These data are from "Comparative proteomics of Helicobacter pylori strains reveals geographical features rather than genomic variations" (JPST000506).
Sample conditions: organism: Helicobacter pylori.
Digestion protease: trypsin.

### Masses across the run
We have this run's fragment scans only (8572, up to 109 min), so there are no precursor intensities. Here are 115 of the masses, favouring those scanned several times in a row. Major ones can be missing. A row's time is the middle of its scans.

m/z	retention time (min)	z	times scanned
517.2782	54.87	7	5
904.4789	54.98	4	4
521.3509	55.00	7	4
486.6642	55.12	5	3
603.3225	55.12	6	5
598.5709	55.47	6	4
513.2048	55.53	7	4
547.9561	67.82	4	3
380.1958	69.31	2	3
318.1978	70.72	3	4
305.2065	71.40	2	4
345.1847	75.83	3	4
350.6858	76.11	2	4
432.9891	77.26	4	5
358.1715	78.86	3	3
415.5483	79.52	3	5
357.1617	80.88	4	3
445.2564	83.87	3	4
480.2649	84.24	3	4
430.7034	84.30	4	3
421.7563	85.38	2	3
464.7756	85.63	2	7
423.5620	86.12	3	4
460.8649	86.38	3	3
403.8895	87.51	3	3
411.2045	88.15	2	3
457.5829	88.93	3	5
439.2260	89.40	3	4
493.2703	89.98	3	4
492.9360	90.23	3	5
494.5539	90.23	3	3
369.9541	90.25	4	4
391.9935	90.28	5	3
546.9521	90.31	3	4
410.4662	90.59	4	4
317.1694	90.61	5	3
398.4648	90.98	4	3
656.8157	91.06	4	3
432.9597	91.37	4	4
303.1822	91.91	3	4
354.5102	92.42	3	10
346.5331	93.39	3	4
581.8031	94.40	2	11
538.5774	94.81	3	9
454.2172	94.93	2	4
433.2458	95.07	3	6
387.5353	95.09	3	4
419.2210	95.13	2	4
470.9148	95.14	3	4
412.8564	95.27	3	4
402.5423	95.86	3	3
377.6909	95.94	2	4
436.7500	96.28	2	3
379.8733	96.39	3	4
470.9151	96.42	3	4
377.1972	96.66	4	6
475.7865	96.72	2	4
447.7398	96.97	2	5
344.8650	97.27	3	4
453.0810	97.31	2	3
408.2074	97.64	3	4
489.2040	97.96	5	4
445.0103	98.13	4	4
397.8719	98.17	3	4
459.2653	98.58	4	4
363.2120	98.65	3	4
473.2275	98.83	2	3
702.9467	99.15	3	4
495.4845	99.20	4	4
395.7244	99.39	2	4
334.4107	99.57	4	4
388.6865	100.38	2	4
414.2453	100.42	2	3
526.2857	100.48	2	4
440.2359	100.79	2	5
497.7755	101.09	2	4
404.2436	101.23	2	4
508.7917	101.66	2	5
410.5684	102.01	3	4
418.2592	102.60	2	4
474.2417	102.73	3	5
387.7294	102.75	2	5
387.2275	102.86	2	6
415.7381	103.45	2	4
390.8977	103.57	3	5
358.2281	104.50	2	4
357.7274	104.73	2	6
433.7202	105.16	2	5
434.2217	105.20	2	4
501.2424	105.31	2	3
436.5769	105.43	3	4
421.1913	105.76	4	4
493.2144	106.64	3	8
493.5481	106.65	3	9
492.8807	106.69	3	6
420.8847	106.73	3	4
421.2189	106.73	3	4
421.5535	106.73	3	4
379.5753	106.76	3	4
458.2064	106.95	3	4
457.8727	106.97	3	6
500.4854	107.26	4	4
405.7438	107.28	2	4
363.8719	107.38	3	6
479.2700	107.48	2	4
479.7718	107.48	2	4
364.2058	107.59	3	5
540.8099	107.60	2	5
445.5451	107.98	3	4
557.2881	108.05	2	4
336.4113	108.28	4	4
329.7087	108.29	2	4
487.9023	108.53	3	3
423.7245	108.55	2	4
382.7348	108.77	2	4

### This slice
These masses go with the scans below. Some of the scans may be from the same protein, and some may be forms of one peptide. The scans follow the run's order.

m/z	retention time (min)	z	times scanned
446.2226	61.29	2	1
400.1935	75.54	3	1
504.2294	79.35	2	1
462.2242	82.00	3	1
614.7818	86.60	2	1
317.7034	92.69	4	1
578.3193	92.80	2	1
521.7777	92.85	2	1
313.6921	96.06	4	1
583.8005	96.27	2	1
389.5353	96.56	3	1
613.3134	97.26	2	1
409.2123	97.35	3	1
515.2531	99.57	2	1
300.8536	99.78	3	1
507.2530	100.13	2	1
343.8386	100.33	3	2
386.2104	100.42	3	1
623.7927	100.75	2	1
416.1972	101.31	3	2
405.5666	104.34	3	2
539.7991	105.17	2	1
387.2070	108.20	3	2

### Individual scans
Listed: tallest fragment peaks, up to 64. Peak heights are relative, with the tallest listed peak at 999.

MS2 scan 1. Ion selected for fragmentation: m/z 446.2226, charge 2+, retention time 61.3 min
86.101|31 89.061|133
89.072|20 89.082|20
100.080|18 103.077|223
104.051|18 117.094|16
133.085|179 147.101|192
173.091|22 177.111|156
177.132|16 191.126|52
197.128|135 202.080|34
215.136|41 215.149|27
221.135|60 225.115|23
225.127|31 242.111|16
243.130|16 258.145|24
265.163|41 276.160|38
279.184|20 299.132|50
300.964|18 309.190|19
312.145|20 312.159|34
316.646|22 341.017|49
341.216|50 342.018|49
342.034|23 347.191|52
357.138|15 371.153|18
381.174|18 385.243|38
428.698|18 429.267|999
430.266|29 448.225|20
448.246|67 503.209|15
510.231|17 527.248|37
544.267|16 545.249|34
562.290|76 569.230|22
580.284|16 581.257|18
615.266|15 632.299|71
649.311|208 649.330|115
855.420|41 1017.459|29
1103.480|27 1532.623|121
Ion assignments: 276.16: y2 +EK; 347.19: y3 +A; 448.25: y4 +T; 562.29: y5 +N; 649.31: y6 +S; 243.13: b2 +EL; 545.25: b5 +SNT; 258.15: y2-H2O; 544.27: y5-H2O; 632.30: y6-NH3; 316.65: y6-NH3^2+; 225.13: b2-H2O; 312.16: b3-H2O; 527.25: b5-H2O; 215.14: a2
Best match: ELSNTAEK (0.99)
Source protein: DNA protection during starvation protein (dps, P43313)

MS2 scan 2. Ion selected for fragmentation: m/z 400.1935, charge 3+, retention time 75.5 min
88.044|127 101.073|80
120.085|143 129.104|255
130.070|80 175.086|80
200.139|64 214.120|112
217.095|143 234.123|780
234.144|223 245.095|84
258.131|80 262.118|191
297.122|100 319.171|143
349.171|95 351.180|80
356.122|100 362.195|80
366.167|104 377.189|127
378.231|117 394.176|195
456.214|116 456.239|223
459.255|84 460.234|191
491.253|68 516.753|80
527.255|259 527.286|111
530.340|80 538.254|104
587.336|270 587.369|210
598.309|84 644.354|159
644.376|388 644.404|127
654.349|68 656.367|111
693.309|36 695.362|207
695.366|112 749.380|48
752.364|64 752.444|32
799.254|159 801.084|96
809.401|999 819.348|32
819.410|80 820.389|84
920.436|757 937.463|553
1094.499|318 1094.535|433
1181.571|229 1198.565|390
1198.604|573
Ion assignments: 319.17: y3 +GSR; 456.24: y4 +H; 598.31: y6 +AA; 695.36: y7 +P; 809.40: y9 +GG; 937.46: y10 +Q; 262.12: b2 +NF; 920.44: y10-NH3; 460.23: y10-H2O^2+; 245.10: b2-NH3; 234.12: a2
Best match: NFQGGPAAHGSR (0.99)
Source protein: Large ribosomal subunit protein uL3 (rplC, P56031)

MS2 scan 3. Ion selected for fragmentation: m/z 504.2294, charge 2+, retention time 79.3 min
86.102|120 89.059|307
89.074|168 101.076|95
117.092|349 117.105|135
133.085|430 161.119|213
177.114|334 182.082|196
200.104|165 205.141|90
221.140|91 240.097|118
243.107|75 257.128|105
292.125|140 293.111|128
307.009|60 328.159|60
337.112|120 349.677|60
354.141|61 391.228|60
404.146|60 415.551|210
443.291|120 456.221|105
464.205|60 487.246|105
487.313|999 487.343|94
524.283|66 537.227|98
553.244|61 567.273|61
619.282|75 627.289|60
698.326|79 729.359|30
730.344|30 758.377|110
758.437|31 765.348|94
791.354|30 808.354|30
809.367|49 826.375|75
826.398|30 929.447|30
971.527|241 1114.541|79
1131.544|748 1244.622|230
Ion assignments: 182.08: y1 +Y; 808.35: y6; 200.10: b2 +AQ; 328.16: b3 +Q; 456.22: b4 +Q; 698.33: b6 +NQ; 826.38: b7 +Q; 293.11: y2-NH3; 553.24: b5-NH3; 809.37: b7-NH3
Best match: AQQQNQQY (0.90)
Source protein: Nickel transporter (C2R92_06145, A0A1V3ATT7)

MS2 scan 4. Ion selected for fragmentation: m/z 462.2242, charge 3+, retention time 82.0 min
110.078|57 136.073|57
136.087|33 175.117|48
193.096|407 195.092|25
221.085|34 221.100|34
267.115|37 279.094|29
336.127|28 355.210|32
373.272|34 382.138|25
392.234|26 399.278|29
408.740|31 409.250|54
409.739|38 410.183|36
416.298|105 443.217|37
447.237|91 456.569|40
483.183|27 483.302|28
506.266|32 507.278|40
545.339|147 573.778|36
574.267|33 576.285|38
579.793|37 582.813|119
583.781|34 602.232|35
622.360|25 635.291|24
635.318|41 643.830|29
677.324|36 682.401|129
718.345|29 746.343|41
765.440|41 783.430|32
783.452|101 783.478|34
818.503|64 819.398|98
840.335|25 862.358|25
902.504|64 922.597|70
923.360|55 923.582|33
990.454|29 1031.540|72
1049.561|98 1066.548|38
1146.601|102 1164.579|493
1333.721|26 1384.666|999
Ion assignments: 175.12: y1 +R; 416.30: y3 +LK; 545.34: y4 +E; 682.40: y5 +H; 783.45: y6 +T; 392.23: y6^2+; 1049.56: y8 +EH; 1164.58: y9 +D; 443.22: y10^3+ +Y; 602.23: b5; 840.34: b7 +TH; 399.28: y3-NH3; 765.44: y6-H2O; 902.50: y7-H2O; 1031.54: y8-H2O; 573.78: y9-H2O^2+; 574.27: y9-NH3^2+; 193.10: a2; 1384.67: precursor; 382.14: int. DEH; 483.18: int. DEHT; 136.07: immonium Y
Best match: GYDEHTHELKR (0.99)
Source protein: L-glutamate gamma-semialdehyde dehydrogenase (F7218_02085, A0A7K1NZN3)

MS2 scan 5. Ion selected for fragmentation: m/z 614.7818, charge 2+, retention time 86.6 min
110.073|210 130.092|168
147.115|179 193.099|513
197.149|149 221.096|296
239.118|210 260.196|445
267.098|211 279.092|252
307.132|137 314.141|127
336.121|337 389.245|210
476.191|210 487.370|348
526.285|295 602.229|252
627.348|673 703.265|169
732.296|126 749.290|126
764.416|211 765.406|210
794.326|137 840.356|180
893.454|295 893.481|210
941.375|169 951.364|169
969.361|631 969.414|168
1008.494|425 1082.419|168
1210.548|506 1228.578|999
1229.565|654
Against scan 4, this peptide measures about 156.10 Da lighter. The peaks in common include that scan's b5. Shifted by that mass: scan 4's y3 to 260.20 (y2 here), y4 to 389.25 (y3 here), y6 to 627.35 (y5 here), y8 to 893.45 (y7 here), y9 to 1008.49 (y8 here).
Ion assignments: 147.12: y1 +K; 260.20: y2 +L; 389.25: y3 +E; 627.35: y5 +TH; 764.42: y6 +H; 893.45: y7 +E; 1008.49: y8 +D; 221.10: b2 +GY; 336.12: b3 +D; 602.23: b5 +EH; 703.27: b6 +T; 969.36: b8 +HE; 951.36: b8-H2O; 476.19: b8-H2O^2+; 193.10: a2; 1228.58: precursor; 239.12: int. HT; 110.07: immonium H
Best match: GYDEHTHELK (0.99)
Source protein: L-glutamate gamma-semialdehyde dehydrogenase (F7218_02085, A0A7K1NZN3)

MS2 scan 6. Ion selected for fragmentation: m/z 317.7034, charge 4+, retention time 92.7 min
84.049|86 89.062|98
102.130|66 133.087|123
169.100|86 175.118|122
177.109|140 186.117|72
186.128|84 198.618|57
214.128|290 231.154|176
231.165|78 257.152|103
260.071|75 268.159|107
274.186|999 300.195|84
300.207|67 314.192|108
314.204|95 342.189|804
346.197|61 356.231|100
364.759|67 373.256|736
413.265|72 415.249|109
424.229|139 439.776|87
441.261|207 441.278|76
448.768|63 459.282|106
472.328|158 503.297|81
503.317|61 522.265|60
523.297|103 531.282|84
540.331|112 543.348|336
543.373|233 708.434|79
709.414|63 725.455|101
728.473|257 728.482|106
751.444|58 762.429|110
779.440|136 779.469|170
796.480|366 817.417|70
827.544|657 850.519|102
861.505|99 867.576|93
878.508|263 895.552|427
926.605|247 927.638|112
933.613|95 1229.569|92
Ion assignments: 175.12: y1 +R; 274.19: y2 +V; 373.26: y3 +V; 472.33: y4 +V; 728.48: y6 +K[+57.0215]A; 827.54: y7 +V; 926.61: y8 +V; 214.13: b2 +RG; 342.19: b3 +Q; 441.26: b4 +V; 540.33: b5 +V; 725.46: b6 +K[+57.0215]; 796.48: b7 +A; 895.55: b8 +V; 356.23: y3-NH3; 424.23: b4-NH3; 523.30: b5-NH3; 779.44: b7-NH3; 878.51: b8-NH3; 314.19: a3; 413.27: a4
Best match: RGQVVK[+57.0215]AVVVR (0.90)
Source protein: Large ribosomal subunit protein uL14 (rplN, P56039)

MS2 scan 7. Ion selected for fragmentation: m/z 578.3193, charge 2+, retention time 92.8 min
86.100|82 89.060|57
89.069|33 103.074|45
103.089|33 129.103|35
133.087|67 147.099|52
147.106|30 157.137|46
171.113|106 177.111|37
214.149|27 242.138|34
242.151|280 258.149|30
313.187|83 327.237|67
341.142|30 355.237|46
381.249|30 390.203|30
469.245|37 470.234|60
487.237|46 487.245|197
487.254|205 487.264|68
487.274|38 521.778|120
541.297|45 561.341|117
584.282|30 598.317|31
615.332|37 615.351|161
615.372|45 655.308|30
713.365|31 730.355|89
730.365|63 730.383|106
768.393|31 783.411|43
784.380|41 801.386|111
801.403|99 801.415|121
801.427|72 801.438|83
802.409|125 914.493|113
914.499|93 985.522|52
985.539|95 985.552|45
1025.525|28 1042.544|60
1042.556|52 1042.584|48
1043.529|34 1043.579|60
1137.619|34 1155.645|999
Ion assignments: 390.20: y3 +NEK; 487.25: y4 +P; 615.35: y5 +K; 730.37: y6 +D; 801.42: y7 +A; 914.49: y8 +L; 985.54: y9 +A; 1042.56: y10 +G; 521.78: y10^2+; 171.11: b2 +IG; 242.15: b3 +A; 355.24: b4 +L; 541.30: b6 +AD; 129.10: y1-H2O; 258.15: y2-H2O; 469.25: y4-H2O; 598.32: y5-NH3; 783.41: y7-H2O; 784.38: y7-NH3; 1025.53: y10-NH3; 1155.65: precursor; 313.19: int. GALA
Best match: IGALADKPNEK (0.99)
Source protein: L-glutamate gamma-semialdehyde dehydrogenase (F7218_02085, A0A7K1NZN3)

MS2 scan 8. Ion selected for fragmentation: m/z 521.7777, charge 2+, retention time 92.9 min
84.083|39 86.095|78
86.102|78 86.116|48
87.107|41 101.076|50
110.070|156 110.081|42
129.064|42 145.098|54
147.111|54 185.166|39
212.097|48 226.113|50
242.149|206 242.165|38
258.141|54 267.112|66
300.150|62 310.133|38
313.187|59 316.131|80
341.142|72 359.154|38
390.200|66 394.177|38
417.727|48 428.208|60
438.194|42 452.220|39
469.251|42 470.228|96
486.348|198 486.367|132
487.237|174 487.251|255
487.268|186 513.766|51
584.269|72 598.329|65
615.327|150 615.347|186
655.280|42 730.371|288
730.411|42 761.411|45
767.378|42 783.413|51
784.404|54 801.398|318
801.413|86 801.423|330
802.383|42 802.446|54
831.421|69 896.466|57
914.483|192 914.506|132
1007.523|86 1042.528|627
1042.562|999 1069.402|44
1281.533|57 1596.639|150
Against scan 7, this peptide measures about 113.08 Da lighter. Shared peaks include scan 7's y3, y4, y5, y6, y7 and y8. Shifted by that mass: that scan's b3 to 129.06 (b2 here), b4 to 242.15 (b3 here), b6 to 428.21 (b5 here).
Ion assignments: 147.11: y1 +K; 390.20: y3 +NE; 487.25: y4 +P; 615.35: y5 +K; 730.37: y6 +D; 801.41: y7 +A; 914.48: y8 +L; 129.06: b2 +GA; 242.15: b3 +L; 313.19: b4 +A; 428.21: b5 +D; 258.14: y2-H2O; 470.23: y4-NH3; 598.33: y5-NH3; 783.41: y7-H2O; 896.47: y8-H2O; 341.14: int. PNE; 86.10: immonium L/I
Best match: GALADKPNEK (0.99)
Source protein: L-glutamate gamma-semialdehyde dehydrogenase (F7218_02085, A0A7K1NZN3)

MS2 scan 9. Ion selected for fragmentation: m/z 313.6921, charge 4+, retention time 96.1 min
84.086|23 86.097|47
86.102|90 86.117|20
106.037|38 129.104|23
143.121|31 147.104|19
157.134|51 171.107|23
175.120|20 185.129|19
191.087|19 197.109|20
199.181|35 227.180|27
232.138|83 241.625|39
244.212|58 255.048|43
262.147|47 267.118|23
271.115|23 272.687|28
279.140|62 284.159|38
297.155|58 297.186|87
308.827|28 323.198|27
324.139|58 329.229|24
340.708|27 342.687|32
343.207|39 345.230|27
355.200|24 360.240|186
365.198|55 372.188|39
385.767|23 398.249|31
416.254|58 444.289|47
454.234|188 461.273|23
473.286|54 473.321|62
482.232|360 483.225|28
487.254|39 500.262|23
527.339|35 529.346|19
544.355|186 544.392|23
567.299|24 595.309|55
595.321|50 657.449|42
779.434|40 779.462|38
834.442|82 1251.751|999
Ion assignments: 360.24: y3 +GRK; 473.32: y4 +I; 544.36: y5 +A; 272.69: y5^2+; 657.45: y6 +I; 329.23: y6^2+; 385.77: y7^2+ +I; 482.23: b4; 595.31: b5 +I; 779.43: b7 +IA; 129.10: y1-H2O; 343.21: y3-NH3; 527.34: y5-NH3; 454.23: a4; 1251.75: precursor; 86.10: immonium L/I
Best match: MRGHIIAIGRK (0.99)
Source protein: YbhB/YbcL family Raf kinase inhibitor-like protein (HGK51_01135, A0ABD7CAT9)

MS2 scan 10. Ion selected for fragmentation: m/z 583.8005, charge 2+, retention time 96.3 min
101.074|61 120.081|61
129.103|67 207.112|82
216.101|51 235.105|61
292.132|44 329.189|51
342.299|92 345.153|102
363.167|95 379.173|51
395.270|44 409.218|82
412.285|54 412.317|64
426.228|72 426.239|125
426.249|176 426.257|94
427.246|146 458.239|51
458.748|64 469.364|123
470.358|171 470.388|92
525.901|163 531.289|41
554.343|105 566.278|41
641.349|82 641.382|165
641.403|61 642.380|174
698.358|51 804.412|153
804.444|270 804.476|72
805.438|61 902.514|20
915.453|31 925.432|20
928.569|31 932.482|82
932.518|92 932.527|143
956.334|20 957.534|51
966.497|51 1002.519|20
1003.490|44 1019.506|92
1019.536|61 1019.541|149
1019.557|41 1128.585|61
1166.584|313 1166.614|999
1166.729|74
Ion assignments: 329.19: y3 +GPR; 426.25: y4 +P; 554.34: y5 +K; 641.38: y6 +S; 804.44: y7 +Y; 932.48: y8 +Q; 1019.54: y9 +S; 235.11: b2 +FS; 363.17: b3 +Q; 409.22: y4-NH3; 915.45: y8-NH3; 458.24: y8-NH3^2+; 1002.52: y9-NH3; 345.15: b3-H2O; 207.11: a2; 120.08: immonium F
Best match: FSQYSKPGPR (0.99)
Source protein: Oxygen-independent coproporphyrinogen III oxidase (hemN, O25376)

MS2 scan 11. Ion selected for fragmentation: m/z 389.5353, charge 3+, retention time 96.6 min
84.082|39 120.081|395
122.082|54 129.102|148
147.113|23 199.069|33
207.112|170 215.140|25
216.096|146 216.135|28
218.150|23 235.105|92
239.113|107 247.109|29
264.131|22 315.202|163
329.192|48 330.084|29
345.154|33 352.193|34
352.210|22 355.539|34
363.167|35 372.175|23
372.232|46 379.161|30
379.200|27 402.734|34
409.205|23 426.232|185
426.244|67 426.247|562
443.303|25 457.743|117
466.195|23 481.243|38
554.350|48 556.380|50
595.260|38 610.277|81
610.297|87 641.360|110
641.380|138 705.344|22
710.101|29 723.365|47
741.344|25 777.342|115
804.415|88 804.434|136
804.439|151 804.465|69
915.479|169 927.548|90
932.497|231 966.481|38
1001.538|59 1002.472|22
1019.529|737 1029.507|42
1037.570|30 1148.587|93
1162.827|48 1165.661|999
Same neutral mass as scan 10, at another charge and at about the same time. The peaks in common include scan 10's b3, y3, y4, y5, y6, y7, y8 and y9.
Ion assignments: 329.19: y3 +GPR; 426.25: y4 +P; 554.35: y5 +K; 641.38: y6 +S; 804.43: y7 +Y; 932.50: y8 +Q; 1019.53: y9 +S; 235.11: b2 +FS; 363.17: b3 +Q; 741.34: b6 +YSK; 915.48: y8-NH3; 457.74: y8-H2O^2+; 345.15: b3-H2O; 595.26: b5-H2O; 207.11: a2; 216.10: int. SQ; 216.14: int. SK; 379.16: int. SQY; 379.20: int. YSK; 466.20: int. SQYS; 84.08: immonium K-NH3; 120.08: immonium F
Best match: FSQYSKPGPR (0.99)
Source protein: Oxygen-independent coproporphyrinogen III oxidase (hemN, O25376)
Probably co-isolated: THLEELKPAK/3 at m/z 389.22, with 147.11: y1; 218.15: y2; 239.11: b2; 315.20: y3; 481.24: b4; 556.38: y5; 723.37: b6; 927.55: y8

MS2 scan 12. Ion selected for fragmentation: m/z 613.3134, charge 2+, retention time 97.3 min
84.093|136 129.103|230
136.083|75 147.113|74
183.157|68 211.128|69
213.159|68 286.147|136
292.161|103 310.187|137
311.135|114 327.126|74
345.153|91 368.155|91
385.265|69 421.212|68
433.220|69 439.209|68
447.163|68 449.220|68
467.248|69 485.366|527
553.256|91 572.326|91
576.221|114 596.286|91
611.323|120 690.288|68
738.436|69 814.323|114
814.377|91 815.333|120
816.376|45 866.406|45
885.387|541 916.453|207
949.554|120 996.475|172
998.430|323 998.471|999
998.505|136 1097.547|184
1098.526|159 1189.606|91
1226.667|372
Ion assignments: 147.11: y1 +K; 553.26: y4 +NEY; 885.39: y7 +AC[+57.0215]T; 998.47: y8 +L; 1097.55: y9 +V; 572.33: b5; 916.45: b8 +TNE; 129.10: y1-H2O; 421.21: y3-H2O
Best match: KVLAC[+57.0215]TNEYK (0.99)
Source protein: ATP synthase gamma chain (atpG, Q9ZK80)

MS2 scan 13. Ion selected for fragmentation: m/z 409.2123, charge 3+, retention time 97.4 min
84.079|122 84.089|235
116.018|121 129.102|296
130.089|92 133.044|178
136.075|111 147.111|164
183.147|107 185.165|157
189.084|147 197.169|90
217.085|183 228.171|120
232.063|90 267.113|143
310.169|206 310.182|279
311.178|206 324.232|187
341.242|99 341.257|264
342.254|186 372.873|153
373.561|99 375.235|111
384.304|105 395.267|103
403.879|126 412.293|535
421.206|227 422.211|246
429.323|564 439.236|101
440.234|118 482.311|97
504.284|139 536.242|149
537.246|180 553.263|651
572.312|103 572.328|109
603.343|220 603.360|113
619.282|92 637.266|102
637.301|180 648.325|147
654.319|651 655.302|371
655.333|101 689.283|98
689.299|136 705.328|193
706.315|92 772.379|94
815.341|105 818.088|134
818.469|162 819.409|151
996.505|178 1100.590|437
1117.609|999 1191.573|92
The same neutral mass as scan 12, at another charge and at about the same time. Recurring here: that scan's b5, y1 and y4.
Ion assignments: 147.11: y1 +K; 310.18: y2 +Y; 553.26: y4 +NE; 654.32: y5 +T; 228.17: b2 +KV; 341.26: b3 +L; 412.29: b4 +A; 572.33: b5 +C[+57.0215]; 129.10: y1-H2O; 130.09: y1-NH3; 421.21: y3-H2O; 536.24: y4-NH3; 324.23: b3-NH3; 395.27: b4-NH3; 133.04: immonium C(cam); 136.08: immonium Y
Best match: KVLAC[+57.0215]TNEYK (0.99)
Source protein: ATP synthase gamma chain (atpG, Q9ZK80)

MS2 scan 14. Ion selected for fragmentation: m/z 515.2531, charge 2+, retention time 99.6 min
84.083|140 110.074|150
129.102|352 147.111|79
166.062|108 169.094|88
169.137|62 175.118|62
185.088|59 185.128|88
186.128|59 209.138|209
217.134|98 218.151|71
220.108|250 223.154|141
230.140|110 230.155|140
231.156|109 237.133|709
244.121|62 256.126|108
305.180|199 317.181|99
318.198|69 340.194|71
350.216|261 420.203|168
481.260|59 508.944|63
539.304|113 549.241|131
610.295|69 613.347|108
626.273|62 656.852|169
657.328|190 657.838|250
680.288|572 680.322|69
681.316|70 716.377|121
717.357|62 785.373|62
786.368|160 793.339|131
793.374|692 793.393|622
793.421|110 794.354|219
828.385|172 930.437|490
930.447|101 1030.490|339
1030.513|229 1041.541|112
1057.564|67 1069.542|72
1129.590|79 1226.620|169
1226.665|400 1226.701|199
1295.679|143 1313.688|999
Ion assignments: 147.11: y1 +K; 218.15: y2 +A; 305.18: y3 +S; 420.20: y4 +D; 549.24: y5 +E; 680.29: y6 +M; 793.37: y7 +L; 930.44: y8 +H; 237.13: b2 +VH; 350.22: b3 +L; 481.26: b4 +M; 610.30: b5 +E; 129.10: y1-H2O; 794.35: b7-H2O; 209.14: a2; 110.07: immonium H
Best match: VHLMEDSAK (0.99)
Source protein: Hemolysin (F7218_05725, A0A1Q2RUL0)

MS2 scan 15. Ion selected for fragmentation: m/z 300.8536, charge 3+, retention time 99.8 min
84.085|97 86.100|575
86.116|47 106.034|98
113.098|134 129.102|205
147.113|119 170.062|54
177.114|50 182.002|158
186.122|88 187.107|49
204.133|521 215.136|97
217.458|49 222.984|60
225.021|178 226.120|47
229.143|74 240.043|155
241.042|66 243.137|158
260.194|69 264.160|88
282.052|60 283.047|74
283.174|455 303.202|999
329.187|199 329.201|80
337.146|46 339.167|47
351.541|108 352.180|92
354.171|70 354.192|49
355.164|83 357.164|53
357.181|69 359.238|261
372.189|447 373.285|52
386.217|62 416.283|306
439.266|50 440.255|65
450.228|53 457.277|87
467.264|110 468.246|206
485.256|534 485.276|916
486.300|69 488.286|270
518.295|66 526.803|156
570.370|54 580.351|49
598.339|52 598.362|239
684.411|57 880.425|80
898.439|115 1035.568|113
Ion assignments: 147.11: y1 +K; 204.13: y2 +G; 303.20: y3 +V; 416.28: y4 +I; 372.19: b3 +KNE; 485.28: b4 +L; 243.14: b4^2+; 598.36: b5 +I; 129.10: y1-H2O; 186.12: y2-H2O; 187.11: y2-NH3; 226.12: b2-NH3; 354.17: b3-H2O; 355.16: b3-NH3; 467.26: b4-H2O; 468.25: b4-NH3; 580.35: b5-H2O; 457.28: a4
Best match: KNELIVGK (0.99)
Source protein: tRNA-specific 2-thiouridylase MnmA (mnmA, Q9ZJQ0)

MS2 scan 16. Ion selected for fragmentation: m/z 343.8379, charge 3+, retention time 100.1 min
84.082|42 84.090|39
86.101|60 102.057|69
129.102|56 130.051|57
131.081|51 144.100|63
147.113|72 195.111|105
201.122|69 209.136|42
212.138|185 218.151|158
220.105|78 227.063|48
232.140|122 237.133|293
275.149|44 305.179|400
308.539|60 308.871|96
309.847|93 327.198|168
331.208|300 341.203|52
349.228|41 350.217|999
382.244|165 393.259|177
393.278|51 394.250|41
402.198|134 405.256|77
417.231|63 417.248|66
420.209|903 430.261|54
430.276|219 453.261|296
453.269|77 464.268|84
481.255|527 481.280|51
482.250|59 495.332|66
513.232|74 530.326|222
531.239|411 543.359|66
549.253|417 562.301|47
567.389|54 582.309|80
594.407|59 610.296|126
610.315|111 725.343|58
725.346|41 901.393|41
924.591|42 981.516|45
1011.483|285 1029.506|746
The same neutral mass as scan 14, at another charge and at about the same time. Shared peaks include scan 14's b3, b4, b5, y1, y2, y3, y4 and y5.
Ion assignments: 147.11: y1 +K; 218.15: y2 +A; 305.18: y3 +S; 420.21: y4 +D; 549.25: y5 +E; 237.13: b2 +VH; 350.22: b3 +L; 481.26: b4 +M; 610.30: b5 +E; 129.10: y1-H2O; 201.12: y2-NH3; 402.20: y4-H2O; 531.24: y5-H2O; 209.14: a2; 453.26: a4
Best match: VHLMEDSAK (0.99)
Source protein: Hemolysin (F7218_05725, A0A1Q2RUL0)

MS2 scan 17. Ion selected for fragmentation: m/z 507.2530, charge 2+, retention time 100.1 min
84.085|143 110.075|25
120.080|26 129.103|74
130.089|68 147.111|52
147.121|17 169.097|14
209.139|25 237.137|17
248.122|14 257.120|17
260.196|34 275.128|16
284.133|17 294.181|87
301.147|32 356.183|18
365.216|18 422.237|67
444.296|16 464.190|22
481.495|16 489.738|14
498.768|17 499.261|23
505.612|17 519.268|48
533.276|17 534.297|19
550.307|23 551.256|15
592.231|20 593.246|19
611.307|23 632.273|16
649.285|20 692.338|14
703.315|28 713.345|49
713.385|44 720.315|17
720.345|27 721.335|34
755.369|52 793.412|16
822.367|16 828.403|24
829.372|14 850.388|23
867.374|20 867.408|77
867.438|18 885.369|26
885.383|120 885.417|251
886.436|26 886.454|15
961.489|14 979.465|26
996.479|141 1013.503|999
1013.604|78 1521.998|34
Ion assignments: 147.11: y1 +K; 294.18: y2 +F; 365.22: y3 +A; 422.24: y4 +G; 550.31: y5 +Q; 828.40: y7 +DY; 885.42: y8 +G; 301.15: b3 +KGD; 649.29: b6 +YQG; 720.35: b7 +A; 867.41: b8 +F; 129.10: y1-H2O; 533.28: y5-NH3; 169.10: b2-NH3; 632.27: b6-NH3; 703.32: b7-NH3; 850.39: b8-NH3; 692.34: a7; 1013.50: precursor; 120.08: immonium F
Best match: KGDYQGAFK (0.99)
Source protein: Beta-lactamase (HG562_03760, A0AAE7P6S6)

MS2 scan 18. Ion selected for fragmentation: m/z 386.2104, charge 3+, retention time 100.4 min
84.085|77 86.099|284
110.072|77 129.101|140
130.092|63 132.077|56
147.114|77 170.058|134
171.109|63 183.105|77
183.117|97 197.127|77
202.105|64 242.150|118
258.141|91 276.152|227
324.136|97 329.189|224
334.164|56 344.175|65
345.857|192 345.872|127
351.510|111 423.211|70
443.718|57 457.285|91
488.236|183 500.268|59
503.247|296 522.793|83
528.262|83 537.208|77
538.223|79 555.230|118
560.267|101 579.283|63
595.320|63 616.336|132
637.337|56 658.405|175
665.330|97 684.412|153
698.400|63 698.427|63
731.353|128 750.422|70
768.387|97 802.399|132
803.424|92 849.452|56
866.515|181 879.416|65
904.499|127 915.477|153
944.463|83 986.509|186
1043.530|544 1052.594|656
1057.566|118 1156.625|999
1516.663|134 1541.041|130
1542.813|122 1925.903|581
Relative to scan 7, the neutral mass is about 0.99 Da heavier. Recurring here: that scan's b3. Moved by the same mass: scan 7's y4 to 488.24, y5 to 616.34, y6 to 731.35, y7 to 802.40, y8 to 915.48.
Ion assignments: 147.11: y1 +K; 276.15: y2 +E; 488.24: y4 +PN[+0.9840]; 616.34: y5 +K; 731.35: y6 +D; 802.40: y7 +A; 915.48: y8 +L; 986.51: y9 +A; 1043.53: y10 +G; 242.15: b3 +IGA; 129.10: y1-H2O; 258.14: y2-H2O; 1156.63: precursor; 86.10: immonium L/I
Best match: IGALADKPN[+0.9840]EK (0.98)
Source protein: L-glutamate gamma-semialdehyde dehydrogenase (F7218_02085, A0A7K1NZN3)

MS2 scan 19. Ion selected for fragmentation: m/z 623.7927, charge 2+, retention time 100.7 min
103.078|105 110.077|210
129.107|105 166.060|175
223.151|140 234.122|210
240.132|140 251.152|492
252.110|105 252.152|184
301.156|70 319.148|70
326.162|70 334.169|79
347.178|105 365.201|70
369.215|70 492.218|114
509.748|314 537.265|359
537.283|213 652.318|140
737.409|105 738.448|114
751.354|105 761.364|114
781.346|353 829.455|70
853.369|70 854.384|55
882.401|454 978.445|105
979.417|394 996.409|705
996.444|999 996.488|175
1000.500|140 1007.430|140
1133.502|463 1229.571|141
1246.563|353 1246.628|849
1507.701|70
Ion assignments: 537.28: y5; 781.35: y7 +ED; 882.40: y8 +T; 996.44: y9 +N; 1133.50: y10 +H; 251.15: b2 +IH; 978.45: y9-H2O; 979.42: y9-NH3
Best match: IHNTEDGFASR (0.99)
Source protein: Urease accessory protein UreH (ureH, Q09067)

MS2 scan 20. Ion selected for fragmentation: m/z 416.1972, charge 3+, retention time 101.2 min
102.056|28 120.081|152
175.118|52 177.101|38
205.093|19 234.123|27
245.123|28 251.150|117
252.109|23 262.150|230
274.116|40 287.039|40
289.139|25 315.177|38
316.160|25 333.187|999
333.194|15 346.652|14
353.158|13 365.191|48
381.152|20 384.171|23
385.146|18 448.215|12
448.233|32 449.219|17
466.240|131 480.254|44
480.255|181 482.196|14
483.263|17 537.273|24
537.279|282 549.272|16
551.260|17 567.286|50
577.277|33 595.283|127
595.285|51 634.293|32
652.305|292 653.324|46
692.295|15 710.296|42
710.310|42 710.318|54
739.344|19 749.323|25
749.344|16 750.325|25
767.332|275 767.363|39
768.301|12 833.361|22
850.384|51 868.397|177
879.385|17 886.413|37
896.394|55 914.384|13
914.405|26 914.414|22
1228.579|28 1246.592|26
Ion assignments: 175.12: y1 +R; 262.15: y2 +S; 333.19: y3 +A; 480.26: y4 +F; 537.28: y5 +G; 652.31: y6 +D; 251.15: b2 +IH; 365.19: b3 +N; 466.24: b4 +T; 595.28: b5 +E; 710.31: b6 +D; 767.33: b7 +G; 384.17: b7^2+; 914.41: b8 +F; 245.12: y2-NH3; 315.18: y3-H2O; 316.16: y3-NH3; 634.29: y6-H2O; 448.23: b4-H2O; 449.22: b4-NH3; 577.28: b5-H2O; 289.14: b5-H2O^2+; 692.30: b6-H2O; 346.65: b6-H2O^2+; 749.32: b7-H2O; 896.39: b8-H2O; 567.29: a5; 252.11: int. HN; 353.16: int. HNT; 482.20: int. HNTE; 102.06: immonium E; 120.08: immonium F
Best match: IHNTEDGFASR (0.98)
Source protein: Urease accessory protein UreH (ureH, Q09067)

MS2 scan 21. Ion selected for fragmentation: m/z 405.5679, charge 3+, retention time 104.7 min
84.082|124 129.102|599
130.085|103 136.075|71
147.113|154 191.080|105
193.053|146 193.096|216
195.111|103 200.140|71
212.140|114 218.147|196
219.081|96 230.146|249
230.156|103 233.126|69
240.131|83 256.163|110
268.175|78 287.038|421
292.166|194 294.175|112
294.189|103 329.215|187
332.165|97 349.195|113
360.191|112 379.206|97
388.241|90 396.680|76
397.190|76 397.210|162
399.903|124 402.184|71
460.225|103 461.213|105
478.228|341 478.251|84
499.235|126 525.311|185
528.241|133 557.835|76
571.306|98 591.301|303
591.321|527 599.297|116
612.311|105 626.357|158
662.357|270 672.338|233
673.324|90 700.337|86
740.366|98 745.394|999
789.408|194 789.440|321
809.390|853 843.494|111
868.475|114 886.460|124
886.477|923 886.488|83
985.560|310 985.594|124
Ion assignments: 147.11: y1 +K; 525.31: y4 +HLQ; 626.36: y5 +T; 789.44: y6 +Y; 886.48: y7 +P; 985.56: y8 +V; 230.15: b2 +TK; 329.22: b3 +V; 129.10: y1-H2O; 130.09: y1-NH3; 868.48: y7-H2O; 212.14: b2-H2O; 360.19: int. VPY; 379.21: int. HLQ; 612.31: int. PYTHL; 740.37: int. PYTHLQ; 84.08: immonium K-NH3; 136.08: immonium Y
Best match: TKVPYTHLQK (0.99)
Source protein: a variant or close relative of Anthranilate phosphoribosyltransferase (trpD, P56737)

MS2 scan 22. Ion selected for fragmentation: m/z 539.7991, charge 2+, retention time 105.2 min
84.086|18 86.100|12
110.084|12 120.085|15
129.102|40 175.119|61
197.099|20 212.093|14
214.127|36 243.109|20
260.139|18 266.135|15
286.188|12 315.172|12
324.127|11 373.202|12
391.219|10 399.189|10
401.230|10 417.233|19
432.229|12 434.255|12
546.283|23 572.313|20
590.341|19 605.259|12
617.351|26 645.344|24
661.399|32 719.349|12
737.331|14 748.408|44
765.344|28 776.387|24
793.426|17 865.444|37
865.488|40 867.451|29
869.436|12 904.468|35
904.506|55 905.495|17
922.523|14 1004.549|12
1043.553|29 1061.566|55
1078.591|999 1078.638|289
Ion assignments: 175.12: y1 +R; 434.26: y3 +MK; 590.34: y5 +GV; 865.49: y8 +GFA; 214.13: b2 +GR; 546.28: b6; 645.34: b7 +V; 776.39: b8 +M; 904.47: b9 +K; 286.19: y2-NH3; 417.23: y3-NH3; 1004.55: y9-NH3; 197.10: b2-NH3; 617.35: a7; 1078.59: precursor
Best match: GRGFAGVMKR (0.90)
Source protein: Large ribosomal subunit protein uL3 (rplC, P56031)

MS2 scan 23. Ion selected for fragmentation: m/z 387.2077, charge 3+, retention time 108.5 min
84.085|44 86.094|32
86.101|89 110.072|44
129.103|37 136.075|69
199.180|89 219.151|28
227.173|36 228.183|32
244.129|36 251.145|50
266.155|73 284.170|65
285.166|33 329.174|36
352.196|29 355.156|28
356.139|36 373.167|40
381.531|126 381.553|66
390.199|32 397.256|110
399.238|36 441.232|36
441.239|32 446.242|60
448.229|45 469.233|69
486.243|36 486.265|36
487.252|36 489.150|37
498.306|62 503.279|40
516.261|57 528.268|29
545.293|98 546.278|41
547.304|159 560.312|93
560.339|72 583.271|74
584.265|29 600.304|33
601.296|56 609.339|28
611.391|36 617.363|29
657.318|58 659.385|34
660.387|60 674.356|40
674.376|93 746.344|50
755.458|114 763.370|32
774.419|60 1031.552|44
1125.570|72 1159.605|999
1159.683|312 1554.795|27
Ion assignments: 284.17: y2 +HK; 397.26: y3 +I; 560.31: y4 +Y; 674.36: y5 +N; 516.26: y8^2+ +DEI; 244.13: b2 +KD; 373.17: b3 +E; 486.27: b4 +I; 600.30: b5 +N; 763.37: b6 +Y; 129.10: y1-H2O; 329.17: y5-NH3^2+; 355.16: b3-H2O; 356.14: b3-NH3; 469.23: b4-NH3; 583.27: b5-NH3; 746.34: b6-NH3; 381.53: precursor-NH3^3+; 1159.61: precursor; 86.09: immonium L/I; 110.07: immonium H; 136.08: immonium Y
Best match: KDEINYIHK (0.99)
Source protein: Restriction endonuclease (RGC63_06625, A0AAW9KDU4)

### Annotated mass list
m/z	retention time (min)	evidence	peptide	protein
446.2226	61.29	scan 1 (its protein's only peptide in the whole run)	ELSNTAEK	dps (rests on one peptide)
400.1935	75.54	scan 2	NFQGGPAAHGSR	rplC
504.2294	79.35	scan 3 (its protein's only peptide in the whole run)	AQQQNQQY	Nickel transporter (A0A1V3ATT7) (rests on one peptide)
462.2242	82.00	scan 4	GYDEHTHELKR	L-glutamate gamma-semialdehyde dehydrogenase (A0A7K1NZN3)
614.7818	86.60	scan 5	GYDEHTHELK	L-glutamate gamma-semialdehyde dehydrogenase (A0A7K1NZN3)
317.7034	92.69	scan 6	RGQVVK[+57.0215]AVVVR	rplN
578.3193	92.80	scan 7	IGALADKPNEK	L-glutamate gamma-semialdehyde dehydrogenase (A0A7K1NZN3)
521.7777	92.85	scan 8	GALADKPNEK	L-glutamate gamma-semialdehyde dehydrogenase (A0A7K1NZN3)
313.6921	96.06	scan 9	MRGHIIAIGRK	YbhB/YbcL family Raf kinase inhibitor-like protein (A0ABD7CAT9)
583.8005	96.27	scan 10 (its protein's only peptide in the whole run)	FSQYSKPGPR	hemN (rests on one peptide)
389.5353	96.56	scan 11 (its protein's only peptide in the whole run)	FSQYSKPGPR	hemN (rests on one peptide)
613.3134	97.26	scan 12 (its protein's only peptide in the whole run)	KVLAC[+57.0215]TNEYK	atpG (rests on one peptide)
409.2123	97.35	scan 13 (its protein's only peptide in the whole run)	KVLAC[+57.0215]TNEYK	atpG (rests on one peptide)
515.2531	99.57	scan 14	VHLMEDSAK	Hemolysin (A0A1Q2RUL0)
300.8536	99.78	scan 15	KNELIVGK	mnmA
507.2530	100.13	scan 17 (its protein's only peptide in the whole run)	KGDYQGAFK	Beta-lactamase (A0AAE7P6S6) (rests on one peptide)
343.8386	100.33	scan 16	VHLMEDSAK	Hemolysin (A0A1Q2RUL0)
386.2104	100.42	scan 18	IGALADKPN[+0.9840]EK	L-glutamate gamma-semialdehyde dehydrogenase (A0A7K1NZN3)
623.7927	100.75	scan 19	IHNTEDGFASR	ureH
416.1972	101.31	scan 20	IHNTEDGFASR	ureH
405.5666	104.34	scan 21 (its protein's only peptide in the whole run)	TKVPYTHLQK	a variant or close relative of trpD (rests on one peptide)
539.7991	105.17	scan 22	GRGFAGVMKR	rplC
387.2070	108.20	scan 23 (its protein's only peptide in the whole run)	KDEINYIHK	Restriction endonuclease (A0AAW9KDU4) (rests on one peptide)

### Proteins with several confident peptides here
- Scans 2 and 22: 2 peptides of Large ribosomal subunit protein uL3 (rplC, P56031). These scans cover residues 102-111 and 113-124 of its 191 residues.
- Scans 4, 5, 7, 8 and 18: 4 peptides of L-glutamate gamma-semialdehyde dehydrogenase (F7218_02085, A0A7K1NZN3). These scans cover residues 815-825 and 990-1000 of its 1185 residues.